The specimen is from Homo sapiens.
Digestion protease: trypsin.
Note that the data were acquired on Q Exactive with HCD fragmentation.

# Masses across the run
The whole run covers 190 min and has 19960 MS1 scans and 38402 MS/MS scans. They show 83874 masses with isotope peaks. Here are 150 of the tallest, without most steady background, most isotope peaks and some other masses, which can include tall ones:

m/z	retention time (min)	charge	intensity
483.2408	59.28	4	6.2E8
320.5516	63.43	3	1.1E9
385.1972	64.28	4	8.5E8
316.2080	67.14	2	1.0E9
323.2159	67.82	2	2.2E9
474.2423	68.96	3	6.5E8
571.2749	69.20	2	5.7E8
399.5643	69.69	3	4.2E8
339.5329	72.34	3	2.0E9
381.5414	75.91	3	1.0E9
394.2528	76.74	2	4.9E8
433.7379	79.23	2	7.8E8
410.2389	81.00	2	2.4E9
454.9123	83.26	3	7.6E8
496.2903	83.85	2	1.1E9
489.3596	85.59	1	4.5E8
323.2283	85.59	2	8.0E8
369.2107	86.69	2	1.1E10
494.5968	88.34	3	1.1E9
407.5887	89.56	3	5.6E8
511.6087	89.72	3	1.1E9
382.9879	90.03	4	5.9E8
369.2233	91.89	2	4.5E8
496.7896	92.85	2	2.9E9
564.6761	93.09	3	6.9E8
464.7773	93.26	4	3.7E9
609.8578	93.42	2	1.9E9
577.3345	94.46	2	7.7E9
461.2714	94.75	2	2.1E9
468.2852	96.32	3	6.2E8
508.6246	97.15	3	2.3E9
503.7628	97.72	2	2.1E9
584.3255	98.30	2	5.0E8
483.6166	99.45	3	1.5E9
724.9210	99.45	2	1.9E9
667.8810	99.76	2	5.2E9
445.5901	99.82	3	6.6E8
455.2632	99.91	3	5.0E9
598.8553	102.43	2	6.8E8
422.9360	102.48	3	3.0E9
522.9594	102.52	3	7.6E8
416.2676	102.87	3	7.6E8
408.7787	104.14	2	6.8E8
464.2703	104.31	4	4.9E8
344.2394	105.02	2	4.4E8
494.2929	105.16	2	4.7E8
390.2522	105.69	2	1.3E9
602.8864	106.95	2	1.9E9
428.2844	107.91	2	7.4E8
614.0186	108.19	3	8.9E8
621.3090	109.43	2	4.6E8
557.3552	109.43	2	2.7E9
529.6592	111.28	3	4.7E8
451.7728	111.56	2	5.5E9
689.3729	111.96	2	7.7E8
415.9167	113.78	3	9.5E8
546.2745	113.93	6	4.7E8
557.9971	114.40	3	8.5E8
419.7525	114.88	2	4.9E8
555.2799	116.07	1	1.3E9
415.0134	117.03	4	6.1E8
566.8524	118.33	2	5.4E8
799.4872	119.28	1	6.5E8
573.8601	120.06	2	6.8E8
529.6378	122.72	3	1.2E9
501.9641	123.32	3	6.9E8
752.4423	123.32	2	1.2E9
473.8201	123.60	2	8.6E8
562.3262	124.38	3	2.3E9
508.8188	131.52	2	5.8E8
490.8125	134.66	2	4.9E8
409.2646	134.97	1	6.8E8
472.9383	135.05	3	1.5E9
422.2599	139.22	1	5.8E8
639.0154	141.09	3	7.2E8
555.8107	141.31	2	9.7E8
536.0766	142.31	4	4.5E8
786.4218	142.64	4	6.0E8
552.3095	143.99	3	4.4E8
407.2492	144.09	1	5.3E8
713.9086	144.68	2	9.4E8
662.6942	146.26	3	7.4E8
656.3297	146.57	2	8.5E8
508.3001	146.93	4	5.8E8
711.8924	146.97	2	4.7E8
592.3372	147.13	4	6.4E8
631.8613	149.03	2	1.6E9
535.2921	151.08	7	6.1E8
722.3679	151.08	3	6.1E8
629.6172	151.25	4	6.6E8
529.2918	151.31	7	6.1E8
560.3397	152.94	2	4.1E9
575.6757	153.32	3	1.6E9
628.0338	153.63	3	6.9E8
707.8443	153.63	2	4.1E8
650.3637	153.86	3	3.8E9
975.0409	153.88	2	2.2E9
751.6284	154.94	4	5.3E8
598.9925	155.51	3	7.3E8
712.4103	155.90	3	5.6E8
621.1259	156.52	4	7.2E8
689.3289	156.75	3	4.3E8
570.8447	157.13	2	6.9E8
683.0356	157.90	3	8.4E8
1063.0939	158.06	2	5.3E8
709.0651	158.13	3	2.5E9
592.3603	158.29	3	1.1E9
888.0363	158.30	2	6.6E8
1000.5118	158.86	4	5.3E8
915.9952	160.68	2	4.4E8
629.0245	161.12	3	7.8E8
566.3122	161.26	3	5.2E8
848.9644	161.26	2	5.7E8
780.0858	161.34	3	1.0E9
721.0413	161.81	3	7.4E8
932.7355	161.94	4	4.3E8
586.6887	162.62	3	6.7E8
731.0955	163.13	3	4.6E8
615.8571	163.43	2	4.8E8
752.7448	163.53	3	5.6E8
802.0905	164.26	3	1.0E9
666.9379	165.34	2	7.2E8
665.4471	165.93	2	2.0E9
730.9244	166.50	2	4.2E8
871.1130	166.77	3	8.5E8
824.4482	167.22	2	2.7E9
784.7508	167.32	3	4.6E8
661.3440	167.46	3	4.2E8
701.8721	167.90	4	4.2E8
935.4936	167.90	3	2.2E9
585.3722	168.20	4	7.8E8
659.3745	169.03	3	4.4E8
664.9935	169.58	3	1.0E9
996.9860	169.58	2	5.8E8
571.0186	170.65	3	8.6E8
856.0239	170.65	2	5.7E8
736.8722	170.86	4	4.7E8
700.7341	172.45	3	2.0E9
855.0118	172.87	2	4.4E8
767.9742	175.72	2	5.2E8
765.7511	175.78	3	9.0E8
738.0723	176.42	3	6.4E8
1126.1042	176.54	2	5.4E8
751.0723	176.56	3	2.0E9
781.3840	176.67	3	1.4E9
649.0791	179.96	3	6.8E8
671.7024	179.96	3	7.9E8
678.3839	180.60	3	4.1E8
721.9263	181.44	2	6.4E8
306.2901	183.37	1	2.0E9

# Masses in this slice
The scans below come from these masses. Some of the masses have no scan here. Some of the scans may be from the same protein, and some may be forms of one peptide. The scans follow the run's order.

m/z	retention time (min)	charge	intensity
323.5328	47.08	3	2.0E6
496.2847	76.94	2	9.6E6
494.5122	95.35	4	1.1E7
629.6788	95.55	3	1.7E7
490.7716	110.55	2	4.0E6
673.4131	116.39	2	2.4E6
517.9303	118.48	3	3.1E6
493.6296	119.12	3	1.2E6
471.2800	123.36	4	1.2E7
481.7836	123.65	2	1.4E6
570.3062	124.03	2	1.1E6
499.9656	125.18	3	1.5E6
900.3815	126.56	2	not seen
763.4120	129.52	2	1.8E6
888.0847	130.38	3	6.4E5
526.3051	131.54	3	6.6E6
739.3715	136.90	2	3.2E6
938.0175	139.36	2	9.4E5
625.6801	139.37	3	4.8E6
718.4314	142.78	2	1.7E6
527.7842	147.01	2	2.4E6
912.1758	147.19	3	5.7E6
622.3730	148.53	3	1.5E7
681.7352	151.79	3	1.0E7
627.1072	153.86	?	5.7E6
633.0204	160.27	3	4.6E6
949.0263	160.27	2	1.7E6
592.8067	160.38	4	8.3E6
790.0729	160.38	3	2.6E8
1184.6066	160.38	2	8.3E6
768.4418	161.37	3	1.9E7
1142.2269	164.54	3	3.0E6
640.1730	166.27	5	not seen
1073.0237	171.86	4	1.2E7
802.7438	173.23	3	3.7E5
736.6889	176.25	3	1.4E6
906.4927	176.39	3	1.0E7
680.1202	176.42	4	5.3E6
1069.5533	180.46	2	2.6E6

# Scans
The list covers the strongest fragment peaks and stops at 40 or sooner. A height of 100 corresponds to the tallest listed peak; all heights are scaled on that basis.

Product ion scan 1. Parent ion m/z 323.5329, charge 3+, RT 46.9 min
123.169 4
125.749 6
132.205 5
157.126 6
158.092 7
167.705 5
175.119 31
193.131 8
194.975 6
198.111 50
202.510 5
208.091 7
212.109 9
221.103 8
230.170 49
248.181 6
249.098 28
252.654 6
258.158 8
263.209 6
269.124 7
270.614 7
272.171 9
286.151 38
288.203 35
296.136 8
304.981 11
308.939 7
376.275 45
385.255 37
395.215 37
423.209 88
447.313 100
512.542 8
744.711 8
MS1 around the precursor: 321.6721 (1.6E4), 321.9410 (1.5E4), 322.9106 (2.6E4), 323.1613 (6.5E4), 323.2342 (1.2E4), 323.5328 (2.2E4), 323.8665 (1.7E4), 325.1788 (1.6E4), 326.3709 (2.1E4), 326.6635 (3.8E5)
Ions assigned: no assignments
Rank 1: not identified

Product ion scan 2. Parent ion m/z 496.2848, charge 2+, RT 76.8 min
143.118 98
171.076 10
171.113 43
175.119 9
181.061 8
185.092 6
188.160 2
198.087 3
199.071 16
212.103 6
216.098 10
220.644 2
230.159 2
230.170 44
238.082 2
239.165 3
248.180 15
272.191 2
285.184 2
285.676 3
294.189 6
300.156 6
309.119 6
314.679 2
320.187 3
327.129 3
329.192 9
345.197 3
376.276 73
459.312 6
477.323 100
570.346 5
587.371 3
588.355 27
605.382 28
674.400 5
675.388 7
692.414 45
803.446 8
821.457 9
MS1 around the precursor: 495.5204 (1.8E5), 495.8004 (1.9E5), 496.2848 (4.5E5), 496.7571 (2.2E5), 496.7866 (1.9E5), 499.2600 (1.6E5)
Ions assigned: 143.118: a2; 171.113: b2; 198.087: internal SQ-H2O; 216.098: internal SQ; 230.170: intact tag; 300.156: b3; 376.276: y1; 459.312: y2-H2O; 477.323: y2; 587.371: y3-H2O; 588.355: y3-NH3; 605.382: y3; 674.400: y4-H2O; 675.388: y4-NH3; 692.414: y4; 803.446: y5-H2O; 821.457: y5
Rank 1: GLESQTK[+229.1629] [secure]

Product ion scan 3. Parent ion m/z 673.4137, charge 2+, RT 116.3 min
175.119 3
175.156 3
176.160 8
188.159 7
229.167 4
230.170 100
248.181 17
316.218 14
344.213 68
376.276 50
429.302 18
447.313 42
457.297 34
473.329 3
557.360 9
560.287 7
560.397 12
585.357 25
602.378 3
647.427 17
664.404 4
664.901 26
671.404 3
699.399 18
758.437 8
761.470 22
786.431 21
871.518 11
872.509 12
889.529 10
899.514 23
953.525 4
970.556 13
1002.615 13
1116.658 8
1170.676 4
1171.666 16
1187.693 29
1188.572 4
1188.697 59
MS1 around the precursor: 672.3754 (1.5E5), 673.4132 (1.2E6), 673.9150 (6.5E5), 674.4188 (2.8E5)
Ions assigned: 230.170: intact tag; 316.218: a1; 344.213: b1; 376.276: y1; 429.302: a2; 447.313: y2; 457.297: b2; 557.360: a3; 560.397: y3; 585.357: b3; 647.427: y4; 664.404: parent-H2O 2+; 664.901: parent-NH3 2+; 671.404: a4; 699.399: b4; 758.437: a5; 761.470: y5; 786.431: b5; 871.518: y6-H2O; 872.509: y6-NH3; 889.529: y6; 899.514: b6; 953.525: b7-NH3; 970.556: b7; 1002.615: y7
Rank 1: [+229.1629]-NLQNSLAK[+229.1629] [secure]

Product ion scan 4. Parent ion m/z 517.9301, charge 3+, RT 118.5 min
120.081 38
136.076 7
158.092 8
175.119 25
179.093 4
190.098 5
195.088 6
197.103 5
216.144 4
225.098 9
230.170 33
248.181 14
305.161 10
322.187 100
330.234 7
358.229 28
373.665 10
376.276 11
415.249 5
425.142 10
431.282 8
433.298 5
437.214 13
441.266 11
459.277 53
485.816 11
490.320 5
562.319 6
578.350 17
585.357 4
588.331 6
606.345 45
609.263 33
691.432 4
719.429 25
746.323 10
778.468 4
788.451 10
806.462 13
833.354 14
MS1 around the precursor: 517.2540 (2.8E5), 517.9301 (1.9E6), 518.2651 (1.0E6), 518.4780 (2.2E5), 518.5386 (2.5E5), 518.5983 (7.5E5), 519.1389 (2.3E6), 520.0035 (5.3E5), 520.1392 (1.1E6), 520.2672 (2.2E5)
Ions assigned: 120.081: imm F; 158.092: y1-NH3; 175.119: y1; 195.088: internal HG; 197.103: internal SH-CO; 225.098: internal SH; 230.170: intact tag; 305.161: y2-NH3; 322.187: y2; 330.234: a1; 358.229: b1; 373.665: y6 2+; 425.142: internal HGDD; 431.282: a2; 437.214: y3; 441.266: b2-H2O; 459.277: b2; 578.350: a3; 588.331: b3-H2O; 606.345: b3; 609.263: y5; 691.432: a4; 719.429: b4; 746.323: y6; 778.468: a5; 788.451: b5-H2O; 806.462: b5; 833.354: y7
Rank 1: [+229.1629]-QTFLSHGDDFR [secure]

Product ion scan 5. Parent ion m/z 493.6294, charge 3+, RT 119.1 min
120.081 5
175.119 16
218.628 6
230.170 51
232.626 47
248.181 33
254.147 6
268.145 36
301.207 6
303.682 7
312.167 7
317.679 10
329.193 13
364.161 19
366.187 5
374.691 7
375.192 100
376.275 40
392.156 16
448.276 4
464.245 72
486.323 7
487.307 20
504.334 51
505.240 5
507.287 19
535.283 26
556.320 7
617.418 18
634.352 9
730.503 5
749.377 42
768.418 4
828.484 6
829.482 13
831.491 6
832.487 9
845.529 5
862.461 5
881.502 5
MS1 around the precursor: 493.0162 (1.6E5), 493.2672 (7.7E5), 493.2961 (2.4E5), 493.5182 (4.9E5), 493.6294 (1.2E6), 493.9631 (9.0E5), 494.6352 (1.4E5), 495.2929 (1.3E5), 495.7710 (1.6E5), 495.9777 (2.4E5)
Ions assigned: 230.170: intact tag; 232.626: b2 2+; 268.145: b3 2+; 317.679: b4 2+; 366.187: b5-H2O 2+; 375.192: b5 2+; 376.275: y1; 464.245: b2; 486.323: y2-H2O; 487.307: y2-NH3; 504.334: y2; 507.287: a3; 535.283: b3; 617.418: y3; 634.352: b4; 730.503: y4; 749.377: b5; 845.529: y5; 862.461: b6
Rank 1: [+229.1629]-D[-18.0106]HAVDLIQK[+229.1629] [probable]

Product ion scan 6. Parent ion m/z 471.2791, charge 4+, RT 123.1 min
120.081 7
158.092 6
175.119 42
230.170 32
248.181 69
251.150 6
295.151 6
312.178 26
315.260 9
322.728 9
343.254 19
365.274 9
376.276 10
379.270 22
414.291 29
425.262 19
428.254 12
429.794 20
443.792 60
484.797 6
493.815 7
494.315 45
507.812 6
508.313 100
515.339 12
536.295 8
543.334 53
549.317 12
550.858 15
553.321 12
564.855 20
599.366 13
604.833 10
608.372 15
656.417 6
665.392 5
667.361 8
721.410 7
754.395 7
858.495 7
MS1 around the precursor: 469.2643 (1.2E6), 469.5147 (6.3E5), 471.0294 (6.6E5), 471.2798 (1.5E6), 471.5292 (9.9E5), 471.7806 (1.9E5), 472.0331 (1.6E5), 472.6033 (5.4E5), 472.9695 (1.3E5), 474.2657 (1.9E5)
Ions assigned: 158.092: y1-NH3; 175.119: y1; 230.170: intact tag; 251.150: internal LH; 295.151: y2-NH3; 312.178: y2; 322.728: b2 2+; 379.270: b3 2+; 425.262: y3; 443.792: b4 2+; 508.313: b5 2+; 536.295: y4-NH3; 553.321: y4; 564.855: b6 2+; 599.366: b7-H2O 2+; 608.372: b7 2+; 665.392: b8 2+; 667.361: y5; 754.395: y6
Rank 1: [+229.1629]-GK[+229.1629]LEELSNQLHR [secure]

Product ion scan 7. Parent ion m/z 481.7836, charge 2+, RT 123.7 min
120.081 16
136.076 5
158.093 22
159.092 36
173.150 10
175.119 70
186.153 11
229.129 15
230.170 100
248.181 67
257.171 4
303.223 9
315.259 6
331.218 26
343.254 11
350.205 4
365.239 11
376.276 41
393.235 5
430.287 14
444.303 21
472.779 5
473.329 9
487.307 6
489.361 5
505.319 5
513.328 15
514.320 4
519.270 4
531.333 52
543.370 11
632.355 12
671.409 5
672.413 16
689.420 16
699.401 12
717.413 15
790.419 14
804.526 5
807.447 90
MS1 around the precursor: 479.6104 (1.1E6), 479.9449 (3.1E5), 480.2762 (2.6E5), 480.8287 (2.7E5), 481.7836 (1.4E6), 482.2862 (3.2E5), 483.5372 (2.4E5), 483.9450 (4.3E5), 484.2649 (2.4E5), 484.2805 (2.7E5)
Ions assigned: 120.081: imm F; 158.093: y1-NH3; 175.119: y1; 257.171: y4-H2O 2+; 331.218: y2; 444.303: y3; 472.779: parent-H2O 2+; 513.328: y4-H2O; 519.270: b4; 531.333: y4; 632.355: b5
Rank 1: RFQSIRR [probable]

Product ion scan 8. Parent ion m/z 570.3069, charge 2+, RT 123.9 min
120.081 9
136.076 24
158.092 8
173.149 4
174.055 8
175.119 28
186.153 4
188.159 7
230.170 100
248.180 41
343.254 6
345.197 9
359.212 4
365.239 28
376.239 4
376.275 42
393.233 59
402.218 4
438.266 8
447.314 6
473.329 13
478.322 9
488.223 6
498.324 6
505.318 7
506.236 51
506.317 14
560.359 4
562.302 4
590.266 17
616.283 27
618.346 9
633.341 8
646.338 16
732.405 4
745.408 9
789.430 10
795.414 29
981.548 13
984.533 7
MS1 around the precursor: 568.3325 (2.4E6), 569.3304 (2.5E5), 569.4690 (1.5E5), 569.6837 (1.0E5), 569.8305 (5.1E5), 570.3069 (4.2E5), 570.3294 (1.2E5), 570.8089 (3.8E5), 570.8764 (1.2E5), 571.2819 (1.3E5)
Ions assigned: 120.081: imm F; 136.076: imm Y; 158.092: y1-NH3; 175.119: y1; 230.170: intact tag; 345.197: b1; 402.218: b2; 618.346: a4; 646.338: b4; 745.408: b5; 795.414: y7
Rank 1: [+229.1629]-DGPFVYGR [secure]

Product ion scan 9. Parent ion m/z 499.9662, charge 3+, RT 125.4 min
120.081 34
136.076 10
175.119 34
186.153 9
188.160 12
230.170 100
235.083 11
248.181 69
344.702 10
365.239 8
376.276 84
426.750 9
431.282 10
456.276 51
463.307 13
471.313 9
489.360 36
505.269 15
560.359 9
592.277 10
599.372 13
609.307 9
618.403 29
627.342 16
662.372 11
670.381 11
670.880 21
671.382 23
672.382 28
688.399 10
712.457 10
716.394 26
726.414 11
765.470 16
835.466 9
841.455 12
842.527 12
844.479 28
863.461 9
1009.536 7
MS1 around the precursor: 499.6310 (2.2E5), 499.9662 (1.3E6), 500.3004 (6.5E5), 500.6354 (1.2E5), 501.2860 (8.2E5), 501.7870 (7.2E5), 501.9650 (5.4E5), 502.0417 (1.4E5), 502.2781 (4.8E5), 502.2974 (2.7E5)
Ions assigned: 120.081: imm F; 136.076: imm Y; 230.170: intact tag; 376.276: y1; 456.276: b2-NH3; 489.360: y2; 505.269: b6 2+; 618.403: y3; 716.394: b4-NH3; 765.470: y4; 863.461: b5-NH3; 1009.536: b6
Rank 1: [+229.1629]-SRPYFELK[+229.1629] [secure]

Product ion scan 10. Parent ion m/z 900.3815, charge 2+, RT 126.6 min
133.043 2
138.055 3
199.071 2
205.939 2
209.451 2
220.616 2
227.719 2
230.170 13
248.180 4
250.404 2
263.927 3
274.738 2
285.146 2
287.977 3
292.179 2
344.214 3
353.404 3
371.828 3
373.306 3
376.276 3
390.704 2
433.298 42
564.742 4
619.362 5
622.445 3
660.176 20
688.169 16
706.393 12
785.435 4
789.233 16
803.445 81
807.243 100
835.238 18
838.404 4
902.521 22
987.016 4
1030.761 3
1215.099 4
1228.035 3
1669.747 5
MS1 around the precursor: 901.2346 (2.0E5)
Ions assigned: no assignments
Rank 1: none found

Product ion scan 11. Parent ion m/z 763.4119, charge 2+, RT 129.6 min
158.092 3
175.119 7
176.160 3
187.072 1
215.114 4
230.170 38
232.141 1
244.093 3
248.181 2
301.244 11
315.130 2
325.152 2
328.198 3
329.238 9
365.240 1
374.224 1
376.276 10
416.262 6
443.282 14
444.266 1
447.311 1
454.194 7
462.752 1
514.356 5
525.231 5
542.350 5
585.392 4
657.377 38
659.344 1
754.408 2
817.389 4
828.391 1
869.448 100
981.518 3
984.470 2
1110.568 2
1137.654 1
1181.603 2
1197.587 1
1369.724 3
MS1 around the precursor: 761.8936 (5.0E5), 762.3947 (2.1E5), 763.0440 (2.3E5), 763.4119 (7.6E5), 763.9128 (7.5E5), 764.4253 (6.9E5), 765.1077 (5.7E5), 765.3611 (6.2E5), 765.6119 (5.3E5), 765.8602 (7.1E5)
Ions assigned: 158.092: y1-NH3; 175.119: y1; 187.072: internal GE; 215.114: y2-NH3; 230.170: intact tag; 232.141: y2; 244.093: internal GGE; 301.244: a1; 315.130: internal GGEA; 325.152: internal E[-18.0106]VGG; 328.198: y3-NH3; 329.238: b1; 416.262: y4; 443.282: b2; 514.356: a3; 542.350: b3; 657.377: b4; 659.344: y7; 754.408: parent-H2O 2+; 869.448: y9; 981.518: b8; 984.470: y10; 1110.568: b9; 1181.603: b10; 1197.587: y12
Rank 1: [+229.1629]-VNVDE[-18.0106]VGGEALGR [probable]

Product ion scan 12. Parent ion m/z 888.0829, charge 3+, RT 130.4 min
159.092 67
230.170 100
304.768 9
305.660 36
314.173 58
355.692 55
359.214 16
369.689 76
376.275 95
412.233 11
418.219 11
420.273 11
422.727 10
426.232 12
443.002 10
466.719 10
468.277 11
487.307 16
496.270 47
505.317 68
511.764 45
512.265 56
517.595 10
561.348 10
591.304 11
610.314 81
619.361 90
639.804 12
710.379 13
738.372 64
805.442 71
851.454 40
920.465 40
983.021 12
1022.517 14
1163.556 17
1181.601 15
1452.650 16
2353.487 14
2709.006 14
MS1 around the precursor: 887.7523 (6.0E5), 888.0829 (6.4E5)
Ions assigned: 159.092: imm W; 230.170: intact tag; 305.660: b3 2+; 359.214: b1; 369.689: b4 2+; 376.275: y1; 426.232: b5 2+; 468.277: a2; 487.307: y2-H2O; 496.270: b2; 505.317: y2; 511.764: b7 2+; 512.265: b7 2+ isotope; 610.314: b3; 619.361: y3; 710.379: a4; 738.372: b4; 805.442: y4; 851.454: b5; 920.465: y5; 1022.517: b7; 1163.556: y7; 1452.650: y10
Rank 1: [+229.1629]-EHNQLNGWSSDENDWNEK[+229.1629] at M+2 [secure]

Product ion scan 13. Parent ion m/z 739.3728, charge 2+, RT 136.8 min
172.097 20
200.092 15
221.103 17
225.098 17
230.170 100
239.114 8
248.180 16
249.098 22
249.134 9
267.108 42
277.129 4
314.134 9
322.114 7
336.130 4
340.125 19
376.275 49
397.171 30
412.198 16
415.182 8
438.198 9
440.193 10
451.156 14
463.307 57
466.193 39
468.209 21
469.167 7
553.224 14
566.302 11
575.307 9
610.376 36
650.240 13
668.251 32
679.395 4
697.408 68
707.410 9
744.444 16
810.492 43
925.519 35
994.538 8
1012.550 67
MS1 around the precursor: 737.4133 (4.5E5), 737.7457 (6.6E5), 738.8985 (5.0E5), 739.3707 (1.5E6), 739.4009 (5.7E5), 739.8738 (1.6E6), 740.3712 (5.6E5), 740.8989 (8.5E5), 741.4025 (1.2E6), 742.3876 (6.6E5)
Ions assigned: no assignments
Rank 1: unassigned

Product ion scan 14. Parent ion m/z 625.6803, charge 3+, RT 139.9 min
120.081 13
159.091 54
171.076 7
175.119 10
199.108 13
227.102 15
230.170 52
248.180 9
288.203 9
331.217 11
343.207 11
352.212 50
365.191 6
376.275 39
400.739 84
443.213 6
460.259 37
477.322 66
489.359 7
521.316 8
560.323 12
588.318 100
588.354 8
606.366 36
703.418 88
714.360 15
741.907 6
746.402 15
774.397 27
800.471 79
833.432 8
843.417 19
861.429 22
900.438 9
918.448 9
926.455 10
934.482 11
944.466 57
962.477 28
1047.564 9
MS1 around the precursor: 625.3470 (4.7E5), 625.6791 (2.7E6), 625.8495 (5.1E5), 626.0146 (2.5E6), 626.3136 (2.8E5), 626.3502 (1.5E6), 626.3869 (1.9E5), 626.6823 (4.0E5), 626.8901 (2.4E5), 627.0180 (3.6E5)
Ions assigned: 159.091: imm W; 199.108: internal PE-CO; 227.102: internal PE; 230.170: intact tag; 331.217: b1; 343.207: y4-H2O 2+; 352.212: y4 2+; 376.275: y1; 400.739: y5 2+; 460.259: b2; 477.322: y2; 560.323: a3; 588.318: b3; 588.354: y3-H2O; 606.366: y3; 703.418: y4; 746.402: a4; 774.397: b4; 800.471: y5; 833.432: a5; 843.417: b5-H2O; 861.429: b5; 934.482: a6; 944.466: b6-H2O; 962.477: b6
Rank 1: [+229.1629]-TEQWSTLPPETK[+229.1629] [secure]

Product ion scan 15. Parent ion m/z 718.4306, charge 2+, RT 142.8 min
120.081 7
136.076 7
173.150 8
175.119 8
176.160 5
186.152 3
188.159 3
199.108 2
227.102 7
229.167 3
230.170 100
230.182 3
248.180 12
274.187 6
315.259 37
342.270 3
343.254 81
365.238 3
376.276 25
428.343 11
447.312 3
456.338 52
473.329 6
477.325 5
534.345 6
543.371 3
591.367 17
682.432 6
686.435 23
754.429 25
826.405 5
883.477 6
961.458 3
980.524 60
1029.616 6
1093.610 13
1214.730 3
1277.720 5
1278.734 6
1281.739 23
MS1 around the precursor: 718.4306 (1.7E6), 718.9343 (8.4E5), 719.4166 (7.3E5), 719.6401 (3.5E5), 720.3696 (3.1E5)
Ions assigned: 136.076: imm Y; 199.108: internal PE-CO; 227.102: internal PE; 230.170: intact tag; 315.259: a1; 343.254: b1; 376.276: y1; 428.343: a2; 456.338: b2; 477.325: y2; 534.345: y3; 591.367: y4; 682.432: b4; 754.429: y5; 883.477: y6; 980.524: y7; 1093.610: y8
Rank 1: [+229.1629]-LLPEYGGTK[+229.1629] [secure]

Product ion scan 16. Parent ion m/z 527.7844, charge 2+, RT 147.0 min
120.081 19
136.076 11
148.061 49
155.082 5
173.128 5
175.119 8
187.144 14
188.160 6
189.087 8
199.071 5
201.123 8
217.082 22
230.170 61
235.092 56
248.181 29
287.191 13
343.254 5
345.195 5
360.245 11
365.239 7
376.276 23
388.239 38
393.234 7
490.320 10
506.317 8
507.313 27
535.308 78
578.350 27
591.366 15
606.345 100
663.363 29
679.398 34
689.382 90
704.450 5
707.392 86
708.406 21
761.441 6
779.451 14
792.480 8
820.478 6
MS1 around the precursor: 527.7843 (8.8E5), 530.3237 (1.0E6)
Ions assigned: 120.081: imm F; 148.061: y1; 173.128: internal LS-CO; 201.123: internal LS; 217.082: y2-H2O; 230.170: intact tag; 235.092: y2; 287.191: b1; 360.245: a2; 388.239: b2; 507.313: a3; 535.308: b3; 578.350: a4; 606.345: b4; 679.398: a5; 689.382: b5-H2O; 707.392: b5; 792.480: a6; 820.478: b6
Rank 1: [+229.1629]-GTFATLSE [secure]

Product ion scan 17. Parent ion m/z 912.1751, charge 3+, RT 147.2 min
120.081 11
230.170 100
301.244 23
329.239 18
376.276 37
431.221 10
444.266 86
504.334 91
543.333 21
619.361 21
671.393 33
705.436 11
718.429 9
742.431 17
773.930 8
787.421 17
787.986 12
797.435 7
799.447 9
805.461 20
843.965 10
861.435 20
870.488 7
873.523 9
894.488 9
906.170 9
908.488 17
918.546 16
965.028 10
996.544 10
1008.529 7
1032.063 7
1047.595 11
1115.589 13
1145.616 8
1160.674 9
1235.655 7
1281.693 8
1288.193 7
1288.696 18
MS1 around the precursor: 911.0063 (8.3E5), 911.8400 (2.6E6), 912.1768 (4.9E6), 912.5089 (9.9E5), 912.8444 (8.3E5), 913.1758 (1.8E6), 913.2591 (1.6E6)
Ions assigned: 230.170: intact tag; 301.244: a1; 329.239: b1; 376.276: y1; 444.266: b2; 504.334: y3; 543.333: b3; 619.361: y4; 671.393: b4; 718.429: y5; 742.431: b5; 787.421: b11 2+; 787.986: y11 2+; 799.447: b6; 805.461: y6; 843.965: b12 2+; 870.488: b7; 906.170: parent-NH3 3+; 908.488: b13 2+; 918.546: y7; 965.028: b14 2+; 996.544: y15 2+; 1032.063: y16 2+; 1047.595: y8; 1115.589: b17 2+; 1160.674: y9
Rank 1: [+229.1629]-VDVQAGAC[+57.0215]EGK[+229.1629]LELSVDGAK[+229.1629] at M+1 [secure]

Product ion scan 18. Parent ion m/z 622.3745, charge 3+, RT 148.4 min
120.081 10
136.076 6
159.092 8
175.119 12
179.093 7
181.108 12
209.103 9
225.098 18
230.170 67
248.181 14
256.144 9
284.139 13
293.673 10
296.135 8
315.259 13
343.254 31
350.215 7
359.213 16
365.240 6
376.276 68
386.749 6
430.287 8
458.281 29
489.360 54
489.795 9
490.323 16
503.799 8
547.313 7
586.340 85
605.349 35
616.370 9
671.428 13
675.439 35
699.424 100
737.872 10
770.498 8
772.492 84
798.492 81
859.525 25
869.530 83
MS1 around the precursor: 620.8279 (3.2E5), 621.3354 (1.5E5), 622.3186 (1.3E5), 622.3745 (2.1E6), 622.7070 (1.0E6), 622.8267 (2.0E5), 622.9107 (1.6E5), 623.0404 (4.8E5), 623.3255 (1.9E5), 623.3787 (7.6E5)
Ions assigned: 159.092: imm W; 181.108: internal AH-CO; 209.103: internal AH; 225.098: internal HS; 230.170: intact tag; 256.144: internal PW-CO; 284.139: internal PW; 296.135: internal AHS; 359.213: b1; 376.276: y1; 386.749: y4 2+; 430.287: a2; 458.281: b2; 489.360: y2; 503.799: b7 2+; 547.313: b8 2+; 586.340: b3; 616.370: parent-H2O 3+; 671.428: a4; 675.439: y3; 699.424: b4; 770.498: a5; 772.492: y4; 798.492: b5; 859.525: y5; 869.530: b6
Rank 1: [+229.1629]-EVQLVAHSPWLK[+229.1629] [secure]

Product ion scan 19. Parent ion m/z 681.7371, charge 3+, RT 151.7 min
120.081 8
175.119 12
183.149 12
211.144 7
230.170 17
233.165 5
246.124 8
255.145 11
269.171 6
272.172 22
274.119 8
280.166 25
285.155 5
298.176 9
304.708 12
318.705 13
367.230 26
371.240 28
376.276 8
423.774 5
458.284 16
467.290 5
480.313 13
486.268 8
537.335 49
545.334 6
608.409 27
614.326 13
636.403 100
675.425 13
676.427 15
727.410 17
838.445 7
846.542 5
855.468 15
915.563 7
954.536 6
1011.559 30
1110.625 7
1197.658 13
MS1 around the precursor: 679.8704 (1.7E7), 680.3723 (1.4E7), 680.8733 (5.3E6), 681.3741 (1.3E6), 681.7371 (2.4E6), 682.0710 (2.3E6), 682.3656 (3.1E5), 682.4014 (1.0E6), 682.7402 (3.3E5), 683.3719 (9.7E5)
Ions assigned: 175.119: y1; 183.149: internal PL-CO; 211.144: internal PL; 230.170: intact tag; 255.145: y2-NH3; 269.171: b3 2+; 272.172: y2; 280.166: internal PLS-H2O; 285.155: internal GVQ; 298.176: internal PLS; 318.705: b4 2+; 367.230: b1; 371.240: y3; 423.774: b6 2+; 458.284: b7-H2O 2+; 467.290: b7 2+; 480.313: b2; 486.268: y4; 537.335: b3; 545.334: b9 2+; 608.409: a4; 614.326: y5; 636.403: b4; 727.410: y6; 838.445: y7-NH3; 846.542: b6; 855.468: y7; 915.563: b7-H2O; 954.536: y8; 1011.559: y9; 1110.625: y10; 1197.658: y11
Rank 1: [+229.1629]-HLGVPLSVGVQLQDVPR [secure]

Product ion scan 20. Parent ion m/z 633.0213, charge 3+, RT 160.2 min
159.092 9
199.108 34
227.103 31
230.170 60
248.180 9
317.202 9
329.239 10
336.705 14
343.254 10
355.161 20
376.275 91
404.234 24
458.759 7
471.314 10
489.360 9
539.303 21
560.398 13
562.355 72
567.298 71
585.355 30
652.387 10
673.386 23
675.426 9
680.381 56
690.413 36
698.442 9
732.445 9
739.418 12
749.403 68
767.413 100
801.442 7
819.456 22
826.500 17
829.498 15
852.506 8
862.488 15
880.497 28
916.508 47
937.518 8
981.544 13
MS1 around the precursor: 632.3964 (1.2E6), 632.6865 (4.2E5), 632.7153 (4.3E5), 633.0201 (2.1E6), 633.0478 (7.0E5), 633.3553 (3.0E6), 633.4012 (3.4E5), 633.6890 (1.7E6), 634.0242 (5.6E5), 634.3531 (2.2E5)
Ions assigned: 159.092: imm W; 199.108: internal TP; 227.103: internal PE; 230.170: intact tag; 317.202: b1; 355.161: internal PEQ; 376.275: y1; 404.234: b2; 458.759: y5 2+; 539.303: a3; 562.355: y2; 567.298: b3; 652.387: a4; 673.386: y3-NH3; 680.381: b4; 690.413: y3; 739.418: a5; 749.403: b5-H2O; 767.413: b5; 801.442: y4-H2O; 819.456: y4; 852.506: a6; 862.488: b6-H2O; 880.497: b6; 916.508: y5; 981.544: b7
Rank 1: [+229.1629]-SSYLSLTPEQWK[+229.1629] [secure]

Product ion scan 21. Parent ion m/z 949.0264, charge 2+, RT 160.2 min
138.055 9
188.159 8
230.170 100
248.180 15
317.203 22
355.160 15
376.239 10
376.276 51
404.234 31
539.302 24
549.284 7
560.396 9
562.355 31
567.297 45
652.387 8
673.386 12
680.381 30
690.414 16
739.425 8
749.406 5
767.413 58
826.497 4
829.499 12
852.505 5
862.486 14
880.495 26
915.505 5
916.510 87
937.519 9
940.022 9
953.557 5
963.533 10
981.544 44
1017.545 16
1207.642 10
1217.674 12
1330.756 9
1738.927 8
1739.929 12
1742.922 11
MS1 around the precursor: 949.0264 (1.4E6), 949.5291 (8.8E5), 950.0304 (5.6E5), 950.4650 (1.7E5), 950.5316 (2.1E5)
The same neutral mass as scan 20, at another charge and at about the same time. Recurring here: that scan's b4, b5, b6, b7, y1, y2, y3 and y5.
Ions assigned: 230.170: intact tag; 317.203: b1; 355.160: internal PEQ; 376.239: a2; 376.276: y1; 404.234: b2; 539.302: a3; 549.284: b3-H2O; 562.355: y2; 567.297: b3; 652.387: a4; 673.386: y3-NH3; 680.381: b4; 690.414: y3; 749.406: b5-H2O; 767.413: b5; 852.505: a6; 862.486: b6-H2O; 880.495: b6; 916.510: y5; 940.022: parent-H2O 2+; 953.557: a7; 963.533: b7-H2O; 981.544: b7; 1207.642: b9; 1217.674: y8; 1330.756: y9
Rank 1: [+229.1629]-SSYLSLTPEQWK[+229.1629] [secure]

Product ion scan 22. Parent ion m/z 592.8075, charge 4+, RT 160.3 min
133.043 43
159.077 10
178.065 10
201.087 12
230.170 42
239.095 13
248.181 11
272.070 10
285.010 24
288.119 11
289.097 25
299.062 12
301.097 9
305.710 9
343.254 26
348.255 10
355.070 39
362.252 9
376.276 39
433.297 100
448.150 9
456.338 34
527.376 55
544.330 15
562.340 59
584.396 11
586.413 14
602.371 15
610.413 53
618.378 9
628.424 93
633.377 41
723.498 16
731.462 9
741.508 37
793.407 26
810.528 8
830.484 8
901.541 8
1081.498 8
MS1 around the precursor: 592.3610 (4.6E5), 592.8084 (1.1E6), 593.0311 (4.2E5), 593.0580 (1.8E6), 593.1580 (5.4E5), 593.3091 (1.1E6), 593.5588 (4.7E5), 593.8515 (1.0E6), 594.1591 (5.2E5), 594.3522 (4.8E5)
Ions assigned: 133.043: imm C(cam); 159.077: internal SA; 201.087: internal AE; 230.170: intact tag; 288.119: internal SAE; 289.097: internal C[+57.0215]Q; 343.254: b1; 376.276: y1; 433.297: y2; 448.150: internal C[+57.0215]SAE; 456.338: b2; 527.376: b3; 544.330: y3-H2O; 562.340: y3; 610.413: b4-H2O; 628.424: b4; 633.377: y4; 723.498: b5-H2O; 741.508: b5; 793.407: y5; 901.541: b6; 1081.498: y7
Rank 1: [+229.1629]-LLATLC[+57.0215]SAEVC[+57.0215]QC[+57.0215]AEGK[+229.1629] [secure]

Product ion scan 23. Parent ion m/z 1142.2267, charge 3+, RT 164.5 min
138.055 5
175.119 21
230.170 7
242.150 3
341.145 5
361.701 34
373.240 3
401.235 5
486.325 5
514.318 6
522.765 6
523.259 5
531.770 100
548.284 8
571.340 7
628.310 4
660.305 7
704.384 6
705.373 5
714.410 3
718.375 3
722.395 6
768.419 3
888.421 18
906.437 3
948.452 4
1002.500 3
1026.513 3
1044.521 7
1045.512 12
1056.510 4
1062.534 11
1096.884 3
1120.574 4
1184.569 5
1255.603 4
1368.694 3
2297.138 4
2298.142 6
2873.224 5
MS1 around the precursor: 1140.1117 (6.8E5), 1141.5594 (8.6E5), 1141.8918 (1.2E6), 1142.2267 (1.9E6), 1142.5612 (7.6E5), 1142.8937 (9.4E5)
Ions assigned: 175.119: y1; 230.170: intact tag; 242.150: internal LQ; 341.145: internal DPGA; 361.701: y5 2+; 373.240: a2; 401.235: b2; 486.325: a3; 514.318: b3; 522.765: y9-H2O 2+; 523.259: y9-NH3 2+; 531.770: y9 2+; 548.284: internal DYRI; 571.340: b4; 704.384: y5-H2O; 705.373: y5-NH3; 718.375: b5; 722.395: y5; 768.419: b6-CH4SO; 948.452: y8-NH3; 1044.521: y9-H2O; 1045.512: y9-NH3; 1056.510: b8-CH4SO; 1062.534: y9; 1184.569: b9-CH4SO; 1255.603: b10-CH4SO; 1368.694: b11-CH4SO; 2297.138: b19-CH4SO; 2298.142: b19-CH4SO isotope
Rank 1: [+229.1629]-GNLGM[+15.9949]NC[+57.0215]QQALQTLIQETDPGADYRIDR at M+2 [probable]

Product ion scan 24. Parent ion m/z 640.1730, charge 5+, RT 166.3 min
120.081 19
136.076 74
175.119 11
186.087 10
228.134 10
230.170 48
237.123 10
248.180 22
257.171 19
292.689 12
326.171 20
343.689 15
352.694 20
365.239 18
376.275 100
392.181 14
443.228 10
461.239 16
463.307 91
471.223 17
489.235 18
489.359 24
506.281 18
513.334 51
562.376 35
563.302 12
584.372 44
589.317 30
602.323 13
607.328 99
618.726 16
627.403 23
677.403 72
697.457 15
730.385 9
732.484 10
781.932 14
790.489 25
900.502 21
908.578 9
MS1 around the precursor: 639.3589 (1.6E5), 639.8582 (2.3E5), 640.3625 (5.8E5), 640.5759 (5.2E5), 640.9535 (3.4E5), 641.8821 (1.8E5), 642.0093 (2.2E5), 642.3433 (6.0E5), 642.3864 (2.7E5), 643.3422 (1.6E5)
Ions assigned: 120.081: imm F; 136.076: imm Y; 186.087: internal AN; 228.134: internal VQ; 230.170: intact tag; 257.171: y2 2+; 292.689: y3 2+; 376.275: y1; 443.228: internal FTPP; 506.281: b2; 513.334: y2; 584.372: y3; 589.317: b3-H2O; 607.328: b3; 697.457: y4; 900.502: b6
Rank 1: [+229.1629]-EFTPPVQAAYQK[+229.1629]VVAGVANALAHK[+229.1629] [probable]

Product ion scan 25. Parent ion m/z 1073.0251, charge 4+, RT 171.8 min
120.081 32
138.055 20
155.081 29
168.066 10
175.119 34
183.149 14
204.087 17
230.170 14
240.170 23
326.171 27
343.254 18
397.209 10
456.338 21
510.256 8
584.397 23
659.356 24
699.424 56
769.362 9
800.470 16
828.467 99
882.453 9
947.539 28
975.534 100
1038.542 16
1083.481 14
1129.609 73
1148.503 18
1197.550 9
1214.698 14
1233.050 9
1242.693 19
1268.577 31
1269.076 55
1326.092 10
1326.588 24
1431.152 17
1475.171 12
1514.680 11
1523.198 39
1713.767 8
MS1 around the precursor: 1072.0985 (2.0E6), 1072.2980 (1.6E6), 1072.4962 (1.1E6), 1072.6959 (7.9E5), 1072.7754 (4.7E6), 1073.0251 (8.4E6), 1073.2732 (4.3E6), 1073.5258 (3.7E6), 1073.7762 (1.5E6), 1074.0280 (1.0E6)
Ions assigned: 120.081: imm F; 155.081: internal PG; 175.119: y1; 230.170: intact tag; 326.171: internal PLD; 343.254: b1; 397.209: internal PLDA; 456.338: b2; 510.256: internal PSPLD; 584.397: b3; 699.424: b4; 769.362: y6; 800.470: a5; 828.467: b5; 882.453: y7; 947.539: a6; 975.534: b6; 1038.542: y9; 1083.481: y18 2+; 1129.609: b8; 1197.550: y20 2+; 1214.698: a9; 1233.050: y21 2+; 1242.693: b9; 1268.577: y22 2+; 1269.076: y22 2+ isotope; 1326.092: y23 2+; 1326.588: y23 2+ isotope; 1431.152: y25 2+; 1514.680: y27-NH3 2+; 1523.198: y27 2+
Rank 1: [+229.1629]-LLQDEFPGIPSPLDAAVEC[+57.0215]HRGEC[+57.0215]QAEGVLFFQGDR at M+2 [secure]

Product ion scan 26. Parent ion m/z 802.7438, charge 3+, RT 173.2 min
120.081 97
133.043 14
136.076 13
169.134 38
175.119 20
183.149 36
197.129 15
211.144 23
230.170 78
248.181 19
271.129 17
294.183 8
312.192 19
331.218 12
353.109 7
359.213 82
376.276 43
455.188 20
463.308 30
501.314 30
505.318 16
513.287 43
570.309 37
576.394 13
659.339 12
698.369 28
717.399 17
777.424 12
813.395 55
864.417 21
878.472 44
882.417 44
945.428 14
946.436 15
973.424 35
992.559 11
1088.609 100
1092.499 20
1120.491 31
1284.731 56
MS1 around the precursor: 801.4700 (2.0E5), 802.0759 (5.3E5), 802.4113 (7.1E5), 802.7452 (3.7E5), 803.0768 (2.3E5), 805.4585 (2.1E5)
Ions assigned: 120.081: imm F; 133.043: imm C(cam); 169.134: internal PV-CO; 175.119: y1; 183.149: internal PL-CO; 197.129: internal PV; 211.144: internal PL; 230.170: intact tag; 294.183: internal PVP; 312.192: internal PLT; 331.218: a1; 359.213: b1; 455.188: internal PGGQD; 501.314: y5; 513.287: b3; 570.309: b4; 659.339: internal PLTFEA; 698.369: b5; 777.424: y7; 813.395: b6; 878.472: y8; 945.428: a7; 946.436: a7 isotope; 973.424: b7; 1088.609: y10; 1092.499: a8; 1120.491: b8; 1284.731: y12
Rank 1: [+229.1629]-EPGGQDC[+57.0215]FPVPLTFEAALAR at M+2 [secure]

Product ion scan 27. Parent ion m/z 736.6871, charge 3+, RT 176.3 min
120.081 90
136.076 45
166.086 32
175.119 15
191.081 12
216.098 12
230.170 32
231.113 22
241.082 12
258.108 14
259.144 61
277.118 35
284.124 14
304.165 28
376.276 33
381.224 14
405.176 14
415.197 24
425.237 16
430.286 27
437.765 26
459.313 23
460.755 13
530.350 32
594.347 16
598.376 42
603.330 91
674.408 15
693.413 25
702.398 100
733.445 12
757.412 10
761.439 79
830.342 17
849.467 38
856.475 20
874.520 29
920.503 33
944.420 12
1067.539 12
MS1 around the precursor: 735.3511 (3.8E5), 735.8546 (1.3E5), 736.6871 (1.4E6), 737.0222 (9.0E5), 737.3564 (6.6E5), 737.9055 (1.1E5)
Ions assigned: 120.081: imm F; 166.086: y1; 230.170: intact tag; 277.118: y2-H2O; 405.176: y3-H2O; 603.330: b4; 674.408: a5; 702.398: b5; 849.467: b6; 920.503: b7; 1067.539: b8
Rank 1: [+229.1629]-ATSNVFAM[+15.9949]FDQSQIQEF [probable]

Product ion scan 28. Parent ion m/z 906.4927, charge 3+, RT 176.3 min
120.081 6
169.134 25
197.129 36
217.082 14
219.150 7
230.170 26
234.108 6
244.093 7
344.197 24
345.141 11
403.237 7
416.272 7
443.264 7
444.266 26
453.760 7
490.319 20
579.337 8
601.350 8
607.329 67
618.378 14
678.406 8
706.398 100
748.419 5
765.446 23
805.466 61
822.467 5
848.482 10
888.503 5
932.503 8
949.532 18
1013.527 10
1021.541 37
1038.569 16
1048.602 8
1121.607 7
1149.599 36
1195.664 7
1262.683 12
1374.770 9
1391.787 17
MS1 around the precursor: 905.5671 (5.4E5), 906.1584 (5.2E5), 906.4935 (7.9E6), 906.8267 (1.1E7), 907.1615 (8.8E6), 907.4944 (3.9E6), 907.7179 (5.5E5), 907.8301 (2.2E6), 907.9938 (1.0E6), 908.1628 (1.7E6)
Ions assigned: 120.081: imm F; 169.134: internal PV-CO; 197.129: internal PV; 217.082: internal TD; 230.170: intact tag; 244.093: internal DQ; 344.197: internal PVF; 345.141: internal TDQ; 416.272: a2; 443.264: internal PVFV; 444.266: b2; 490.319: y2; 579.337: a3; 601.350: y3-NH3; 607.329: b3; 618.378: y3; 678.406: a4; 706.398: b4; 748.419: y4-NH3; 765.446: y4; 805.466: b5; 848.482: y5-CH4SO; 888.503: b6-H2O; 949.532: y6-CH4SO; 1013.527: y6; 1021.541: b7; 1048.602: y7-CH4SO; 1121.607: a8; 1149.599: b8; 1195.664: y8-CH4SO; 1262.683: b9; 1391.787: y10-CH4SO
Rank 1: [+229.1629]-DVYVVTDQIPVFVTM[+15.9949]FQK[+229.1629]N [probable]

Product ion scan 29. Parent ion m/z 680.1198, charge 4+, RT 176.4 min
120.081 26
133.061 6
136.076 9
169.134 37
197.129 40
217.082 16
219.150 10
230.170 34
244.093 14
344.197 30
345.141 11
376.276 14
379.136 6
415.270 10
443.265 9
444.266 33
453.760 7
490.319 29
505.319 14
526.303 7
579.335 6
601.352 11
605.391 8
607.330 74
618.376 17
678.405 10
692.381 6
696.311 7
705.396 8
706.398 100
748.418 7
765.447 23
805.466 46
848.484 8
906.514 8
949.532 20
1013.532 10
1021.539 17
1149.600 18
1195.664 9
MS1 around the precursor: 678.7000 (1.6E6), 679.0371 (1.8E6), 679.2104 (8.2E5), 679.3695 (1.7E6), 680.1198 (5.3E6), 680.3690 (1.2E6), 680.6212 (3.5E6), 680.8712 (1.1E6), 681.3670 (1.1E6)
Same neutral mass as scan 28, in a different charge state and at about the same time. Shared peaks include that scan's b4, b5, b7, b8, y2, y3, y4 and y6.
Ions assigned: 120.081: imm F; 133.061: y1; 136.076: imm Y; 169.134: internal PV-CO; 197.129: internal PV; 217.082: internal TD; 230.170: intact tag; 244.093: internal DQ; 344.197: internal PVF; 345.141: internal TDQ; 443.265: internal PVFV; 444.266: b2; 490.319: y2; 579.335: a3; 601.352: y3-NH3; 607.330: b3; 618.376: y3; 678.405: a4; 706.398: b4; 748.418: y4-NH3; 765.447: y4; 805.466: b5; 848.484: y5-CH4SO; 906.514: b6; 949.532: y6-CH4SO; 1013.532: y6; 1021.539: b7; 1149.600: b8; 1195.664: y8-CH4SO
Rank 1: [+229.1629]-DVYVVTDQIPVFVTM[+15.9949]FQK[+229.1629]N [probable]

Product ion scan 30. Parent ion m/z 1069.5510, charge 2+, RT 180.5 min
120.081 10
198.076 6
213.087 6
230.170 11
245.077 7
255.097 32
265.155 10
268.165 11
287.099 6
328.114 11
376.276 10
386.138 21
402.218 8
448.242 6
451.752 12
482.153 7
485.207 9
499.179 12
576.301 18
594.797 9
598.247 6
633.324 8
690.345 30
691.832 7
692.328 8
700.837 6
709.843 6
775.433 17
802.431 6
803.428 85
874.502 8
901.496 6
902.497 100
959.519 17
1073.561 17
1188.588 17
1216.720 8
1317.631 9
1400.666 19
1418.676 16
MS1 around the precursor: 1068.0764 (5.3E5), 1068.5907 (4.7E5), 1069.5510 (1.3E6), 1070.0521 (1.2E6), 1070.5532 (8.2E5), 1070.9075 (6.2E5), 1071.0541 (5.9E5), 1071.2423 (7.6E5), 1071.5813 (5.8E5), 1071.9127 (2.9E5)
Ions assigned: 120.081: imm F; 230.170: intact tag; 245.077: internal DE; 265.155: y2; 287.099: internal GND; 448.242: b2; 576.301: b3; 633.324: b4; 690.345: b5; 775.433: a6; 803.428: b6; 874.502: a7; 902.497: b7; 959.519: b8; 1073.561: b9; 1188.588: b10; 1317.631: b11; 1400.666: b12-H2O; 1418.676: b12
Rank 1: [+229.1629]-SMQGGLVGNDETVALTAFV [secure]

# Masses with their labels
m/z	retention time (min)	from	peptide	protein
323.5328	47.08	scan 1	unlabelled	-
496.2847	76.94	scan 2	GLESQTK[+229.1629]	C4A (or a close relative)
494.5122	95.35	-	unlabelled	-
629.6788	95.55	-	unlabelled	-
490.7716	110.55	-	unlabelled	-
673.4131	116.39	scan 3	[+229.1629]-NLQNSLAK[+229.1629]	MYO5C
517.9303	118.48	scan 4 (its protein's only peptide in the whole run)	[+229.1629]-QTFLSHGDDFR	FAM83H (rests on one peptide)
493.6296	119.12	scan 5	[+229.1629]-D[-18.0106]HAVDLIQK[+229.1629]	C4A (or a close relative)
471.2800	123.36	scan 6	[+229.1629]-GK[+229.1629]LEELSNQLHR	MYO5C
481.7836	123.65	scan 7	RFQSIRR	MYO5C
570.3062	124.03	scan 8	[+229.1629]-DGPFVYGR	TFB1M
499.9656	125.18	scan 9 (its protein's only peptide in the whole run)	[+229.1629]-SRPYFELK[+229.1629]	SH3BP5L (rests on one peptide)
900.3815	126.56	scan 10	unlabelled	-
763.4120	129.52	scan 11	[+229.1629]-VNVDE[-18.0106]VGGEALGR	HBB (or a close relative)
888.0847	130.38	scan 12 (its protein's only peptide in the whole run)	[+229.1629]-EHNQLNGWSSDENDWNEK[+229.1629] at M+2	GPNMB (rests on one peptide)
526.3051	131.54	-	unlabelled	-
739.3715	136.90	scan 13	unlabelled	-
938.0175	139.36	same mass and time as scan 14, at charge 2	[+229.1629]-TEQWSTLPPETK[+229.1629]	C4A (or a close relative)
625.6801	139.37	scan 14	[+229.1629]-TEQWSTLPPETK[+229.1629]	C4A (or a close relative)
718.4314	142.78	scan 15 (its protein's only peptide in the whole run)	[+229.1629]-LLPEYGGTK[+229.1629]	HSPE1 (rests on one peptide)
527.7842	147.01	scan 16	[+229.1629]-GTFATLSE	HBB (or a close relative)
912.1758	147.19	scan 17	[+229.1629]-VDVQAGAC[+57.0215]EGK[+229.1629]LELSVDGAK[+229.1629] at M+1	C4A (or a close relative)
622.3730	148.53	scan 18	[+229.1629]-EVQLVAHSPWLK[+229.1629]	C4A (or a close relative)
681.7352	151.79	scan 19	[+229.1629]-HLGVPLSVGVQLQDVPR	C4A (or a close relative)
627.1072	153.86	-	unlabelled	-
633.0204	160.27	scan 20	[+229.1629]-SSYLSLTPEQWK[+229.1629]	IGLC2 (or a close relative)
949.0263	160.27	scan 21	[+229.1629]-SSYLSLTPEQWK[+229.1629]	IGLC2 (or a close relative)
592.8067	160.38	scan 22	[+229.1629]-LLATLC[+57.0215]SAEVC[+57.0215]QC[+57.0215]AEGK[+229.1629]	C4A (or a close relative)
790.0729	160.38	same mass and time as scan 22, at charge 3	[+229.1629]-LLATLC[+57.0215]SAEVC[+57.0215]QC[+57.0215]AEGK[+229.1629]	C4A (or a close relative)
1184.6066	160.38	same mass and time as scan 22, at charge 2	[+229.1629]-LLATLC[+57.0215]SAEVC[+57.0215]QC[+57.0215]AEGK[+229.1629]	C4A (or a close relative)
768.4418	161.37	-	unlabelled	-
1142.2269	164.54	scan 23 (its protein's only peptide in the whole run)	[+229.1629]-GNLGM[+15.9949]NC[+57.0215]QQALQTLIQETDPGADYRIDR at M+2	GLG1 (rests on one peptide)
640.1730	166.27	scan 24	[+229.1629]-EFTPPVQAAYQK[+229.1629]VVAGVANALAHK[+229.1629]	HBB (or a close relative)
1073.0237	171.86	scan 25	[+229.1629]-LLQDEFPGIPSPLDAAVEC[+57.0215]HRGEC[+57.0215]QAEGVLFFQGDR at M+2	HPX
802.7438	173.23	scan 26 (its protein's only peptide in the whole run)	[+229.1629]-EPGGQDC[+57.0215]FPVPLTFEAALAR at M+2	PTPRU (rests on one peptide)
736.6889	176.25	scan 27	[+229.1629]-ATSNVFAM[+15.9949]FDQSQIQEF	MYL12A (or a close relative)
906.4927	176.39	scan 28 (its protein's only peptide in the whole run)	[+229.1629]-DVYVVTDQIPVFVTM[+15.9949]FQK[+229.1629]N	GPNMB (rests on one peptide)
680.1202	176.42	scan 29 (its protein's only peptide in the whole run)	[+229.1629]-DVYVVTDQIPVFVTM[+15.9949]FQK[+229.1629]N	GPNMB (rests on one peptide)
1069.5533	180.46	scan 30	[+229.1629]-SMQGGLVGNDETVALTAFV	C4A (or a close relative)

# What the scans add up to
- Scans 2, 5, 14, 17, 18, 19, 22 and 30: 8 peptides of Complement C4-A (C4A, P0C0L4). These scans cover residues 32-48, 107-118, 298-304, 560-579, 1031-1051, 1127-1145 and 1578-1594 of its 1744 residues. Each could also come from a close relative.
- Scans 3, 6 and 7: 3 peptides of Unconventional myosin-Vc (MYO5C, Q9NQX4). These scans cover residues 874-880, 1241-1252 and 1621-1628 of its 1742 residues.
- Scans 11, 16 and 24: 3 peptides of Hemoglobin subunit beta (HBB, P68871). These scans cover residues 19-31, 84-91 and 122-145 of its 147 residues.
- Scans 12, 28 and 29: 2 peptides of Transmembrane glycoprotein NMB (GPNMB, Q14956). These scans cover residues 40-57 and 228-246 of its 572 residues.